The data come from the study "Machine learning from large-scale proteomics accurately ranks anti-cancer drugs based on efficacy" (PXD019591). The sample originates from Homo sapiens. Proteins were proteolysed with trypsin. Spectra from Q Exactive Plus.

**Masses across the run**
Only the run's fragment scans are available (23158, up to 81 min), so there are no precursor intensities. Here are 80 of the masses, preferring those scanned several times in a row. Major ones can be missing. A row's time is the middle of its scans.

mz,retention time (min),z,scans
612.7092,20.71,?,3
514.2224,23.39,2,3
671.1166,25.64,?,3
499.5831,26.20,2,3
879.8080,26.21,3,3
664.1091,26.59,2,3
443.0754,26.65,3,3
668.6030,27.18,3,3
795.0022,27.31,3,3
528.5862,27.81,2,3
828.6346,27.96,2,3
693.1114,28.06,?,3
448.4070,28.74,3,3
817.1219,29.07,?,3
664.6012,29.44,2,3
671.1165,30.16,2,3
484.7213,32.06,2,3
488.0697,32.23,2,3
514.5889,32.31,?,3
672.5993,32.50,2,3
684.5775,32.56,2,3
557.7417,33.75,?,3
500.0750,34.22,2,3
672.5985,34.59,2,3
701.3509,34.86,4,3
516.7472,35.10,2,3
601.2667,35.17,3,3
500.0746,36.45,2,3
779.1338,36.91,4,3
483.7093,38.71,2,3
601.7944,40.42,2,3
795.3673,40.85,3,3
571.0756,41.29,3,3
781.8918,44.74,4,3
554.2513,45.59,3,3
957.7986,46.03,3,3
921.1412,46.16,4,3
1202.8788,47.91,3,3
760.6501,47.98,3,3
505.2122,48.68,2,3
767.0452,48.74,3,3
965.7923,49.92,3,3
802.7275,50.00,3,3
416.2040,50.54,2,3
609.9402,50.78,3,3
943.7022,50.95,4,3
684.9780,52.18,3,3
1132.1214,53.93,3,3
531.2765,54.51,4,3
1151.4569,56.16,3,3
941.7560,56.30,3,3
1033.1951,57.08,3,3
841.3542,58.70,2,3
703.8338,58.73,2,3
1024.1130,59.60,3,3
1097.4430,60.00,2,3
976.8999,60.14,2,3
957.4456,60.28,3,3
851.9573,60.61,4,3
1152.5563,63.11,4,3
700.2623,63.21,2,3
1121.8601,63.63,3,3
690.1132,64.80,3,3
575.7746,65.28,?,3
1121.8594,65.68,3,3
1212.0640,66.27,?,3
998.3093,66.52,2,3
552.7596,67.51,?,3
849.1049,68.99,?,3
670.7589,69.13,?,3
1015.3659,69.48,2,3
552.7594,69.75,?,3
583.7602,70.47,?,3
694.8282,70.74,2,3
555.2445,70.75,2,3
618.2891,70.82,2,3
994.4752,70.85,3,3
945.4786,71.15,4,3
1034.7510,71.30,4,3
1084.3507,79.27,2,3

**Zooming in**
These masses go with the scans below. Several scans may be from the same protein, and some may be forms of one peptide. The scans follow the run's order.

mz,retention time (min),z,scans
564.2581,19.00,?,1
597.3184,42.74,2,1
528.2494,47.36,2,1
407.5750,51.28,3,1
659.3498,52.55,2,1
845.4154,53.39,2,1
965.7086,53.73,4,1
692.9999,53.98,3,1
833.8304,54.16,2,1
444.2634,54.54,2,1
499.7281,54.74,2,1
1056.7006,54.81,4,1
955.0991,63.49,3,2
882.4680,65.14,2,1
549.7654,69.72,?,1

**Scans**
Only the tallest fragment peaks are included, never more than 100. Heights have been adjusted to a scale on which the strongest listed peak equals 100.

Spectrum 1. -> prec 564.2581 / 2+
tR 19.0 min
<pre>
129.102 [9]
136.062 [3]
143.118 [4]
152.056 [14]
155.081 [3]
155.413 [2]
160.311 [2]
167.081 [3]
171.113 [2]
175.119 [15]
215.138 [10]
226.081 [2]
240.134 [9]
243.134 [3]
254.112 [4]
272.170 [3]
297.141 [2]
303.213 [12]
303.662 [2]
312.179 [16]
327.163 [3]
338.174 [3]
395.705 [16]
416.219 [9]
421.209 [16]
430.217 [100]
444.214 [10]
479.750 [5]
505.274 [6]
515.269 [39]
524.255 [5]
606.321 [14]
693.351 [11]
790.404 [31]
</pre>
Best hit: AVS[Phospho]PSSSEKR, firm
Ions assigned: y1 +R = 175.119, y2 +K = 303.213, y5 +SSE = 606.321, y5(2+) = 303.662, y6 +S = 693.351, y7 +P = 790.404, y7(2+) = 395.705, b2 +AV = 171.113, y6-H2O(2+) = 338.174, y8-H3PO4(2+) = 430.217, y9-H3PO4(2+) = 479.750, b3-H3PO4 = 240.134, a2 = 143.118, parent-H3PO4(2+) = 515.269

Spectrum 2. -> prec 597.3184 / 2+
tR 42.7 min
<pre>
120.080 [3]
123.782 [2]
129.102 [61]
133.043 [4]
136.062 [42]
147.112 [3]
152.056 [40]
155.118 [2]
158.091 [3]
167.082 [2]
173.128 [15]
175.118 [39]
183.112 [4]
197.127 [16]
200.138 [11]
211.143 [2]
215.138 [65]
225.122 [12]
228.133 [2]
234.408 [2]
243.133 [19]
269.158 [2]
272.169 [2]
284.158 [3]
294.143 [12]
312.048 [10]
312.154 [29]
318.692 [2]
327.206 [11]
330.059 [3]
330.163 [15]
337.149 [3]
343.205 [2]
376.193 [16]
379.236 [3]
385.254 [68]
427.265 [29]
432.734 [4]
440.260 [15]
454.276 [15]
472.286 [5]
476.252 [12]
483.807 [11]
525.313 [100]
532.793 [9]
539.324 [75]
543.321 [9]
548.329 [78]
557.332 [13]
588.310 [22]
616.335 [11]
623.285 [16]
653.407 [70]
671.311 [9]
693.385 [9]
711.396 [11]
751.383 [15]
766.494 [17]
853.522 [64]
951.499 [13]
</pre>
Best hit: ELSLKAS[Phospho]PLR, firm
Ions assigned: y1 +R = 175.118, y3 +PL = 385.254, y5 +AS[Phospho] = 623.285, y6 +K = 751.383, y6(2+) = 376.193, y7(2+) +L = 432.734, y8 +S = 951.499, y8(2+) = 476.252, y9(2+) +L = 532.793, b2 +EL = 243.133, b3 +S = 330.163, y1-NH3 = 158.091, y4-H3PO4 = 454.276, y5-H3PO4 = 525.313, y6-H3PO4 = 653.407, y6-H3PO4(2+) = 327.206, y7-H3PO4 = 766.494, y8-H3PO4 = 853.522, y8-H3PO4(2+) = 427.265, y9-H3PO4(2+) = 483.807, b2-H2O = 225.122, b7-H3PO4 = 711.396, a2 = 215.138, parent-H3PO4(2+) = 548.329, parent-H2O(2+) = 588.310, KA internal = 200.138, PL internal = 211.143

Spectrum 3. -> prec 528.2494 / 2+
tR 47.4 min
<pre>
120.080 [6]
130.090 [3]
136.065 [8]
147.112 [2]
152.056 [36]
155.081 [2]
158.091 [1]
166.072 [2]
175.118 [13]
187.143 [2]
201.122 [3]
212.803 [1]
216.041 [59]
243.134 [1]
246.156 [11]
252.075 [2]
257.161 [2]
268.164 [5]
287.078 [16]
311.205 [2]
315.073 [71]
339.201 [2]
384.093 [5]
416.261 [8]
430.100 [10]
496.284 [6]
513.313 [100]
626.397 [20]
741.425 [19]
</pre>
Best hit: Y[Phospho]ADLPGIAR, firm
Ions assigned: y1 +R = 175.118, y2 +A = 246.156, y4 +GI = 416.261, y5 +P = 513.313, y5(2+) = 257.161, y6 +L = 626.397, y7 +D = 741.425, b2 +Y[Phospho]A = 315.073, b3 +D = 430.100, y1-NH3 = 158.091, y5-NH3 = 496.284, a1 = 216.041, a2 = 287.078, PG internal = 155.081, LPG internal = 268.164, PGIA internal = 339.201

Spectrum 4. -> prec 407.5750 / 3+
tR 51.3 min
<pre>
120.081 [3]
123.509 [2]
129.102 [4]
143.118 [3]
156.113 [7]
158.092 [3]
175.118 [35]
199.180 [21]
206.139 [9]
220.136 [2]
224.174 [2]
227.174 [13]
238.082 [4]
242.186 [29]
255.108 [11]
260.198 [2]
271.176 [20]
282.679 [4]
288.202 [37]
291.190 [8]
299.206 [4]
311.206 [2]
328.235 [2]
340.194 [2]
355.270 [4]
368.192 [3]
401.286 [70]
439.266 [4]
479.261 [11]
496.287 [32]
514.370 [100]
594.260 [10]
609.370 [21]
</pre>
Best hit: KLS[Phospho]QGILIIR, firm
Ions assigned: y1 +R = 175.118, y2 +I = 288.202, y3 +I = 401.286, y4 +L = 514.370, b2 +KL = 242.186, b5 +S[Phospho]QG = 594.260, y1-NH3 = 158.092, y2-NH3 = 271.176, b2-H2O = 224.174, b3-H3PO4 = 311.206, b4-H3PO4 = 439.266, b4-H3PO4(2+) = 220.136, b5-H3PO4 = 496.287, b6-H3PO4 = 609.370, IL-CO internal = 199.180, IL internal = 227.174

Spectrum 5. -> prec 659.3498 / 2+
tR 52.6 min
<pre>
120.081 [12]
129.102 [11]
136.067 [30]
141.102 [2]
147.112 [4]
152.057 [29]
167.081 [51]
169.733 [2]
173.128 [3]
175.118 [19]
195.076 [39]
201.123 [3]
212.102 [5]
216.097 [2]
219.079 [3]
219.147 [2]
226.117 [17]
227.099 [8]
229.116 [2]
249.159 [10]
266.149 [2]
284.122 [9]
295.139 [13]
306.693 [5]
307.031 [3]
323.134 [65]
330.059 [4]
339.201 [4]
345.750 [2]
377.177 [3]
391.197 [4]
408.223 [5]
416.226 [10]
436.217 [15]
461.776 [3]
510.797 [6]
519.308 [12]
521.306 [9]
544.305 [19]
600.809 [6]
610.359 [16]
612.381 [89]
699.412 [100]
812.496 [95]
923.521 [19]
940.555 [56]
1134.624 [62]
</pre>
Best hit: LS[Phospho]PQLSPQLVR, firm
Ions assigned: y1 +R = 175.118, y5 = 612.381, y5(2+) = 306.693, y6 +S = 699.412, y7 +L = 812.496, y8 +Q = 940.555, y9(2+) +P = 519.308, y8-NH3 = 923.521, y8-H2O(2+) = 461.776, y9-NH3(2+) = 510.797, b4-H3PO4 = 408.223, b5-H3PO4 = 521.306, parent-H3PO4(2+) = 610.359, LS-CO internal = 173.128, LS internal = 201.123, PQ internal = 226.117, PQL internal = 339.201

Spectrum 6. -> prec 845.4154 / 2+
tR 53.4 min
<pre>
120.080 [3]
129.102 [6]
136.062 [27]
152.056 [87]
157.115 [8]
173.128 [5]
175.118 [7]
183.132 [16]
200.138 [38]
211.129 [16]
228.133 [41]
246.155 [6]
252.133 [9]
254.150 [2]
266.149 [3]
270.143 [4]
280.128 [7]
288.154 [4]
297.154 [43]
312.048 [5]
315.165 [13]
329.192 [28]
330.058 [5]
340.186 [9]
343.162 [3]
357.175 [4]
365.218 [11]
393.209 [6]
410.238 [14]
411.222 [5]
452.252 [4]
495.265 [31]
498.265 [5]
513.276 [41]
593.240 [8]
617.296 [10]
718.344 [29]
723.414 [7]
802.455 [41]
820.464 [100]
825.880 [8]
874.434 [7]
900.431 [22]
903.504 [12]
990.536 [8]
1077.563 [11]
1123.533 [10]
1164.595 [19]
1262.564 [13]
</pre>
Best hit: NLSLSSST[Phospho]PPLPSPGR, fair; or NLSLSSSTPPLPS[Phospho]PGR, speculative
Ions assigned (best match): y1 +R = 175.118, y3 +PG = 329.192, y5 +PS = 513.276, y7 +PL = 723.414, y8 +P = 820.464, y12 = 1262.564, b2 +NL = 228.133, b3 +S = 315.165, y5-H2O = 495.265, y8-H2O = 802.455, y9-H3PO4 = 903.504, y9-H3PO4(2+) = 452.252, y10-H3PO4 = 990.536, y11-H3PO4 = 1077.563, y12-H3PO4 = 1164.595, b3-H2O = 297.154, b4-H2O = 410.238, b4-NH3 = 411.222, a2 = 200.138, SLS-H2O internal = 270.143, SLS internal = 288.154

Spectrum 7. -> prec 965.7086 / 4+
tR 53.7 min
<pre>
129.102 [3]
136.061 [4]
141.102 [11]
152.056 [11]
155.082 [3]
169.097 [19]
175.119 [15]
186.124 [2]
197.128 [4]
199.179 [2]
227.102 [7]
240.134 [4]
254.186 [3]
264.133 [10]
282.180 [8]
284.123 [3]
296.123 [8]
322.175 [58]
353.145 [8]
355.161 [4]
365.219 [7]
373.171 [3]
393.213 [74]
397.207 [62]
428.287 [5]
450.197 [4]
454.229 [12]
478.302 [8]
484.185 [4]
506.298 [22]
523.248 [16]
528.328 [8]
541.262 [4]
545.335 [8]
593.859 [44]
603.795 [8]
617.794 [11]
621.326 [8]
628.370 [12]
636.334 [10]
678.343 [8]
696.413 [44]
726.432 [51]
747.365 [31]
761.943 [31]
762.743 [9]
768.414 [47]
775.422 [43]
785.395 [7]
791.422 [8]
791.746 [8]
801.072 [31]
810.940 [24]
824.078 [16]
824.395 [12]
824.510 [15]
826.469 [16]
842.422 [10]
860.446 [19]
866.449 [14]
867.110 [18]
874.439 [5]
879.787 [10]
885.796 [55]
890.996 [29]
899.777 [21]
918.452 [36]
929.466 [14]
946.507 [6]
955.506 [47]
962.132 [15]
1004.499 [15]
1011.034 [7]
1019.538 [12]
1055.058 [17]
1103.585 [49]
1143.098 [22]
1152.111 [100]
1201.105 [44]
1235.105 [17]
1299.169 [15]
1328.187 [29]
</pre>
Best hit: [Gln->pyro-Glu]-QLPALDGS[Phospho]LMGPESPPAQEEEAPVS[Phospho]PHKKPAPQKR, tentative; or [Gln->pyro-Glu]-QLPALDGSLMGPES[Phospho]PPAQEEEAPVS[Phospho]PHKKPAPQKR, tentative
Ions assigned (best match): y1 +R = 175.119, y4 +PQK = 528.328, y6 +PA = 696.413, y7 +K = 824.510, y9(2+) +HK = 545.335, y10(2+) +P = 593.859, y13(2+) +PVS[Phospho] = 775.422, y14(2+) +A = 810.940, y17(2+) +EEE = 1004.499, y21(2+) = 1201.105, y21(3+) = 801.072, b3 +[Gln->pyro-Glu]-QLP = 322.175, b4 +A = 393.213, b5 +L = 506.298, b6 +D = 621.326, b7 +G = 678.343, y11-H3PO4(2+) = 628.370, y13-H3PO4(2+) = 726.432, y15-H3PO4(2+) = 826.469, y15-H2O(2+) = 866.449, y16-H3PO4(2+) = 890.996, y17-H3PO4(2+) = 955.506, y18-H3PO4(2+) = 1019.538, y19-H3PO4(2+) = 1055.058, y20-H3PO4(2+) = 1103.585, y21-H3PO4(2+) = 1152.111, b8-H3PO4 = 747.365, b9-H3PO4 = 860.446, a2 = 197.128, a4 = 365.219, a5 = 478.302, PA-CO internal = 141.102, GP internal = 155.082, PA internal = 169.097, PE internal = 227.102, LPA internal = 282.180, GPE internal = 284.123, PALD internal = 397.207, PALDG internal = 454.229, PPAQE internal = 523.248

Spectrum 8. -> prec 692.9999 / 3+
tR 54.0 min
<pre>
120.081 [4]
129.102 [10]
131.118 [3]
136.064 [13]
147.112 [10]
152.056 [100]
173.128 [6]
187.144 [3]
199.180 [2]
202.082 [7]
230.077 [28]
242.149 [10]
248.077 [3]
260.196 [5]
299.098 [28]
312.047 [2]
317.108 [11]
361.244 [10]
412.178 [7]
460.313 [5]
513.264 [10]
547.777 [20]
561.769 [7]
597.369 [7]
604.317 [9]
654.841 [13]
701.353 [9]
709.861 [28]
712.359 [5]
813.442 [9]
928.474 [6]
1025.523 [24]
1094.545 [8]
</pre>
Best hit: NDSLLQTLS[Phospho]PDSEHVTLK, firm
Ions assigned: y1 +K = 147.112, y2 +L = 260.196, y3 +T = 361.244, y4 +V = 460.313, y5 +H = 597.369, y7 +SE = 813.442, y8 +D = 928.474, y9 +P = 1025.523, y9(2+) = 513.264, b2 +ND = 230.077, b3 +S = 317.108, y1-H2O = 129.102, y10-H3PO4 = 1094.545, y10-H3PO4(2+) = 547.777, y11-H3PO4(2+) = 604.317, y12-H3PO4(2+) = 654.841, b3-H2O = 299.098, b4-H2O = 412.178, a2 = 202.082, LQ internal = 242.149

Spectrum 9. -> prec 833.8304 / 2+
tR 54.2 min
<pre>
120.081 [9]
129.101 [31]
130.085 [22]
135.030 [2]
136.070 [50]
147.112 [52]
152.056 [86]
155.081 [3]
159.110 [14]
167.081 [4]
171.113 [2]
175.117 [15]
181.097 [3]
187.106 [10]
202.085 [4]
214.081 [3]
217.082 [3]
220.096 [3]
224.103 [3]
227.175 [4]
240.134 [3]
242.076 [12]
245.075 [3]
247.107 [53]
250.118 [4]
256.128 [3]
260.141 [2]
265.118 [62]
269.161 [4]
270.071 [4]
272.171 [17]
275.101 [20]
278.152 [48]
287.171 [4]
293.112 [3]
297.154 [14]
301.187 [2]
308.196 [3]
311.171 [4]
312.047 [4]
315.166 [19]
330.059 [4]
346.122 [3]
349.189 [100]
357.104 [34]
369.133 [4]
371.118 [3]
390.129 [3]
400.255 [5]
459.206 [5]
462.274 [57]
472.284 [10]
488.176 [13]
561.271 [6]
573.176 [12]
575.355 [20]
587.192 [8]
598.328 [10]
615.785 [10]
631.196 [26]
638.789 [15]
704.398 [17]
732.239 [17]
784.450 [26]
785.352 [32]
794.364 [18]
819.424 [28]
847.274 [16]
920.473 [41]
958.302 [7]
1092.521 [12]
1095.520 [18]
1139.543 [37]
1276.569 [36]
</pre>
Best hit: EYDS[Phospho]GDTDEIIAMK, firm
Ions assigned: y1 +K = 147.112, y2 +M = 278.152, y3 +A = 349.189, y4 +I = 462.274, y5 +I = 575.355, y6 +E = 704.398, y7 +D = 819.424, y8 +T = 920.473, y10 +GD = 1092.521, b2 +EY = 293.112, y1-H2O = 129.101, y1-NH3 = 130.085, y2-H2O = 260.141, y12-H3PO4 = 1276.569, y12-H3PO4(2+) = 638.789, b2-H2O = 275.101, b3-H2O = 390.129, a2 = 265.118, DT internal = 217.082, II internal = 227.175, DE internal = 245.075, TDE internal = 346.122, TDEI internal = 459.206

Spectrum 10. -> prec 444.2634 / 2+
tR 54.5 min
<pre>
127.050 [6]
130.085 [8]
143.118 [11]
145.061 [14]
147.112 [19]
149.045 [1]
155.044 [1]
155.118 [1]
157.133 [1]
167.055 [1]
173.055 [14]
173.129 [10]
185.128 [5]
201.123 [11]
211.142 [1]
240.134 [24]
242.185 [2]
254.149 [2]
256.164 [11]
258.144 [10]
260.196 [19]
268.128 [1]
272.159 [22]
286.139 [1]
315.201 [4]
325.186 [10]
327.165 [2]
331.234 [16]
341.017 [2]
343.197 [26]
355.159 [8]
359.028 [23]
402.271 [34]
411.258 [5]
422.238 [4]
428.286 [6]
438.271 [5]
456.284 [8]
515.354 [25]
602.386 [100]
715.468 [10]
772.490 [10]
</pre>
Best hit: GITALDGLK, fair
Ions assigned: y1 +K = 147.112, y2 +L = 260.196, b3 +GIT = 272.159, b4 +A = 343.197, b5 +L = 456.284, y1-NH3 = 130.085, y2-H2O = 242.185, b3-H2O = 254.149, b4-H2O = 325.186, b5-H2O = 438.271, a2 = 143.118, a4 = 315.201, a5 = 428.286, LDG internal = 286.139

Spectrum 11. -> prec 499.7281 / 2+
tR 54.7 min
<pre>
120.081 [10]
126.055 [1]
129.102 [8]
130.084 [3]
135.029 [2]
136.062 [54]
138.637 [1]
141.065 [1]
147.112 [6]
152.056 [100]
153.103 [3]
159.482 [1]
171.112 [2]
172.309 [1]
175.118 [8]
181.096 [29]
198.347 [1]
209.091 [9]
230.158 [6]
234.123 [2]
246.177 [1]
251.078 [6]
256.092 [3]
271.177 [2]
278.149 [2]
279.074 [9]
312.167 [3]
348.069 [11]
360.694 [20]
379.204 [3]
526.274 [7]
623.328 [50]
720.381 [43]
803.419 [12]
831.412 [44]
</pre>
Best hit: PT[Phospho]PPFFGR, firm
Ions assigned: y1 +R = 175.118, y3 +FG = 379.204, y4 +F = 526.274, y5 +P = 623.328, y5(2+) = 312.167, y6 +P = 720.381, y6(2+) = 360.694, b2 +PT[Phospho] = 279.074, y7-H3PO4 = 803.419, b2-H3PO4 = 181.096, b3-H3PO4 = 278.149, a2 = 251.078, imm. F = 120.081

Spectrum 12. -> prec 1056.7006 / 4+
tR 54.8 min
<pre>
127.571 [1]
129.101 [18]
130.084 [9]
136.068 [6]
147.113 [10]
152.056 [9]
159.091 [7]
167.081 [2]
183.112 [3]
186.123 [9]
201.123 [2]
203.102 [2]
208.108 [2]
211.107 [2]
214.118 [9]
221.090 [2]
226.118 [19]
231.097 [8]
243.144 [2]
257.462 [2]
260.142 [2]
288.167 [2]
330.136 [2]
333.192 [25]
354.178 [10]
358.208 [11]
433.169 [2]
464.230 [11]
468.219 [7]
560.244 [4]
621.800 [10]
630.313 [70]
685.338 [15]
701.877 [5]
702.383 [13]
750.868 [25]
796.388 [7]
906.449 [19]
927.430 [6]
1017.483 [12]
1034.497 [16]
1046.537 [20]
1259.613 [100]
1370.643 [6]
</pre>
Best hit: YGTELNQGDMKPPS[Phospho]YDSDEGNETEVQPQQNSQLMWK, speculative; or YGTELNQGDMKPPSYDS[Phospho]DEGNETEVQPQQNSQLMWK, speculative; or YGT[Phospho]ELNQGDMKPPSYDSDEGNETEVQPQQNSQLMWK, speculative; or YGTELNQGDMKPPSYDSDEGNET[Phospho]EVQPQQNSQLMWK, speculative
Ions assigned (best match): y1 +K = 147.113, y2 +W = 333.192, y3 +M = 464.230, y7 = 906.449, y8 +Q = 1034.497, y10 +PQ = 1259.613, y10(2+) = 630.313, b2 +YG = 221.090, y1-H2O = 129.101, y1-NH3 = 130.084, y8-NH3 = 1017.483, y10-NH3(2+) = 621.800, y11-NH3 = 1370.643, y11-H2O(2+) = 685.338, b4-H2O = 433.169, TE-CO internal = 203.102, QP internal = 226.118, TE internal = 231.097, MK internal = 260.142, QPQ internal = 354.178, PQQN internal = 468.219, imm. W = 159.091

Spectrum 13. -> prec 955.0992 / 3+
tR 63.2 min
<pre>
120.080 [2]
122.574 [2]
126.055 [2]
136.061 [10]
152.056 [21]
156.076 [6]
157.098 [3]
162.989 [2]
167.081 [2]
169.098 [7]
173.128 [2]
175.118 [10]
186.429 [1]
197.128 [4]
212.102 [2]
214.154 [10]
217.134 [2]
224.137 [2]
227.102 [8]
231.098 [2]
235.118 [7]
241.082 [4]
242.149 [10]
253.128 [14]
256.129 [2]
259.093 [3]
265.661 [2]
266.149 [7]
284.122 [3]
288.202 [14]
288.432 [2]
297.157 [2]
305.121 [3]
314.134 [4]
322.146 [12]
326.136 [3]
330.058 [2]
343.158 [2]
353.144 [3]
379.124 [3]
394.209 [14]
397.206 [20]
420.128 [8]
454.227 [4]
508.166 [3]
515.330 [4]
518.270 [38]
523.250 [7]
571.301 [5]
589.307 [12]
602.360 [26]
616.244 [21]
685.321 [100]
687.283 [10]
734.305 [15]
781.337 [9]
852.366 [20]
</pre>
Best hit: QLPALDGSLMGPESPPAQEEEAPVS[Phospho]PH, good
Ions assigned: y1 +H = 156.076, y2 +P = 253.128, y3 +S[Phospho] = 420.128, y5 +PV = 616.244, y6 +A = 687.283, y13(2+) = 734.305, b2 +QL = 242.149, y2-H2O = 235.118, y3-H3PO4 = 322.146, y5-H3PO4 = 518.270, y6-H3PO4 = 589.307, y13-H3PO4(2+) = 685.321, b2-H2O = 224.137, a2 = 214.154, PA internal = 169.098, PV internal = 197.128, PE internal = 227.102, EE-CO internal = 231.098, EE-H2O internal = 241.082, EE internal = 259.093, PPA internal = 266.149, GPE internal = 284.122, PAQ internal = 297.157, PES internal = 314.134, PPAQ internal = 394.209, PALD internal = 397.206, PALDG internal = 454.227, PPAQE internal = 523.250

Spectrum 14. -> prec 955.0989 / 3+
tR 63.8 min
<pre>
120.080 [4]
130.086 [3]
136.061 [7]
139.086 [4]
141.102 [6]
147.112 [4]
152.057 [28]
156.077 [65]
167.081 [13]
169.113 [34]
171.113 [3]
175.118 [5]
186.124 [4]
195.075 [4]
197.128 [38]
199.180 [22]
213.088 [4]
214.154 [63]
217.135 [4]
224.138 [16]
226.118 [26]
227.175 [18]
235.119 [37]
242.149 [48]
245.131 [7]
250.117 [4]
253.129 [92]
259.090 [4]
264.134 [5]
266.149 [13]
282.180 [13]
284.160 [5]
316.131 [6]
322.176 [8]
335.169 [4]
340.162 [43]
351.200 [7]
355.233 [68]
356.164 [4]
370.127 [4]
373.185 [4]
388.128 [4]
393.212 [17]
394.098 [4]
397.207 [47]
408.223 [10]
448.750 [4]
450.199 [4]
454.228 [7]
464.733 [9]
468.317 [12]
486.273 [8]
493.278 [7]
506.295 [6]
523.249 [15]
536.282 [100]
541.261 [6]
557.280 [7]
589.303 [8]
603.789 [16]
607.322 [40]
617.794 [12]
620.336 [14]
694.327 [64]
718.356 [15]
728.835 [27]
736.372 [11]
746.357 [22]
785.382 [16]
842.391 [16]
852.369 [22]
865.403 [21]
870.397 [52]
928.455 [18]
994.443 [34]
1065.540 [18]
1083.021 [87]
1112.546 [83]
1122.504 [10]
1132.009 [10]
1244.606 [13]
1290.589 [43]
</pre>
The same precursor as scan 13. A modification may sit on another residue here, which would move the fragments between the two sites. The peaks in common include scan 13's b2, y1 and y2.
Best hit: QLPALDGSLMGPES[Phospho]PPAQEEEAPVSPH, good; or QLPALDGS[Phospho]LMGPESPPAQEEEAPVSPH, speculative
Ions assigned (best match): y1 +H = 156.077, y2 +P = 253.129, y3 +S = 340.162, y5 +PV = 536.282, y6 +A = 607.322, y8 +EE = 865.403, y9 +E = 994.443, y10 +Q = 1122.504, y12 +PA = 1290.589, y13(2+) +P = 694.327, b2 +QL = 242.149, y2-H2O = 235.119, y6-H2O = 589.303, y7-H2O = 718.356, y14-H3PO4(2+) = 728.835, y17-H3PO4(2+) = 870.397, b2-H2O = 224.138, b3-NH3 = 322.176, b4-NH3 = 393.212, b5-NH3 = 506.295, b6-H2O = 620.336, b11-H2O = 1065.540, a2 = 214.154, PV internal = 197.128, LM-CO internal = 217.135, LM internal = 245.131, EE internal = 259.090, PPA internal = 266.149, LPA internal = 282.180, PVS internal = 284.160, PES[Phospho] internal = 394.098, PALD internal = 397.207, PALDG internal = 454.228, PPAQE internal = 523.249, PALDGS internal = 541.261

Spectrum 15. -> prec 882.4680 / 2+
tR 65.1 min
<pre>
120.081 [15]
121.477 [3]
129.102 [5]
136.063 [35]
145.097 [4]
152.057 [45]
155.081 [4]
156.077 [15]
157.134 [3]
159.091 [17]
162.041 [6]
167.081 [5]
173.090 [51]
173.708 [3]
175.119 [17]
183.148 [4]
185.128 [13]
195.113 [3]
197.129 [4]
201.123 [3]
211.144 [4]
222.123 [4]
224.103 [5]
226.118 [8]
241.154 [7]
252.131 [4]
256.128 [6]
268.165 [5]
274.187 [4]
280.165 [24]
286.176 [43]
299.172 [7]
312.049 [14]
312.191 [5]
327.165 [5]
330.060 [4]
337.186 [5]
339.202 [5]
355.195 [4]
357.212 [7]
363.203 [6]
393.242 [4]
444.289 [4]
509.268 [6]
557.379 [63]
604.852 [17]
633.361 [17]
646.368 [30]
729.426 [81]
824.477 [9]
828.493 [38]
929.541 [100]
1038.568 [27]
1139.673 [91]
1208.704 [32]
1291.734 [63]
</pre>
Best hit: TALATS[Phospho]PITVGDLGIVR, firm
Ions assigned: y1 +R = 175.119, y2 +V = 274.187, y4 +GI = 444.289, y5 +L = 557.379, y7 +GD = 729.426, y8 +V = 828.493, y9 +T = 929.541, y11 +PI = 1139.673, b2 +TA = 173.090, b3 +L = 286.176, b4 +A = 357.212, y12-H3PO4 = 1208.704, y12-H3PO4(2+) = 604.852, b2-H2O = 155.081, b3-H2O = 268.165, b4-H2O = 339.202, a2 = 145.097, AL-CO internal = 157.134, PI-CO internal = 183.148, AL internal = 185.128, TV internal = 201.123, PI internal = 211.144, PIT internal = 312.191

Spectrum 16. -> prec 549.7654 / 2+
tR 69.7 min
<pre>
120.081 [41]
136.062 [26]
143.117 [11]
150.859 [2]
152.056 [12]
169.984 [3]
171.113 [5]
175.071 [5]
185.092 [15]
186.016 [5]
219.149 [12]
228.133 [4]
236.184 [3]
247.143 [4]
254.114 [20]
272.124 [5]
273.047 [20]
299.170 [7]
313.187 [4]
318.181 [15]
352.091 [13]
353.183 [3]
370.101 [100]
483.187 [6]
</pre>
Best hit: GLFVQALPSS[Phospho], good
Ions assigned: y1 +S[Phospho] = 186.016, y2 +S = 273.047, y3 +P = 370.101, y4 +L = 483.187, b2 +GL = 171.113, b3 +F = 318.181, y2-H3PO4 = 175.071, y3-H3PO4 = 272.124, y3-H2O = 352.091, a2 = 143.117, PS internal = 185.092, FV-CO internal = 219.149, VQ internal = 228.133, FV internal = 247.143, VQA internal = 299.170, QAL internal = 313.187, imm. F = 120.081

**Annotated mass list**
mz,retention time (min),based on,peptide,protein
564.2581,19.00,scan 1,AVS[Phospho]PSSSEKR,NOL8
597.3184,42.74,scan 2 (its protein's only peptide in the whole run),ELSLKAS[Phospho]PLR,METTL16 (rests on one peptide)
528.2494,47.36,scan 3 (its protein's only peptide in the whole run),Y[Phospho]ADLPGIAR,DCTN2 (rests on one peptide)
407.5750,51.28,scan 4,KLS[Phospho]QGILIIR,YJU2B
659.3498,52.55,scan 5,LS[Phospho]PQLSPQLVR,SATB2
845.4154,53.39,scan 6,NLSLSSST[Phospho]PPLPSPGR (site uncertain),WIPF1
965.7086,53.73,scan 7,[Gln->pyro-Glu]-QLPALDGS[Phospho]LMGPESPPAQEEEAPVS[Phospho]PHKKPAPQKR (site uncertain),KRI1
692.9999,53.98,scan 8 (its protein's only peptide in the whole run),NDSLLQTLS[Phospho]PDSEHVTLK,AKAP9 (rests on one peptide)
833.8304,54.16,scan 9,EYDS[Phospho]GDTDEIIAMK,NOL8
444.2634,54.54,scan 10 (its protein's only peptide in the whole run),GITALDGLK (uncertain),"APRG1, if the peptide is right (rests on one peptide)"
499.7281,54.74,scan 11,PT[Phospho]PPFFGR,RBM14
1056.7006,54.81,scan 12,YGTELNQGDMKPPS[Phospho]YDSDEGNETEVQPQQNSQLMWK (only a guess),"STRN, if the peptide is right"
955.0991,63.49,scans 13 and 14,QLPALDGSLMGPES[Phospho]PPAQEEEAPVSPH (site uncertain),KRI1
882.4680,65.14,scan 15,TALATS[Phospho]PITVGDLGIVR,YJU2B
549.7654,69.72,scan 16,GLFVQALPSS[Phospho],RFX1

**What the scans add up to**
- Scans 1 and 9: 2 peptides of Nucleolar protein 8 (NOL8, Q76FK4). These scans cover residues 375-388 and 658-667 of its 1167 residues.
- Scans 4 and 15: 2 peptides of Probable splicing factor YJU2B (YJU2B, P13994). These scans cover residues 38-47 and 281-297 of its 396 residues.
- Scans 7, 13 and 14: 2 peptides of Protein KRI1 homolog (KRI1, Q8N9T8). These scans cover residues 615-649 of its 703 residues.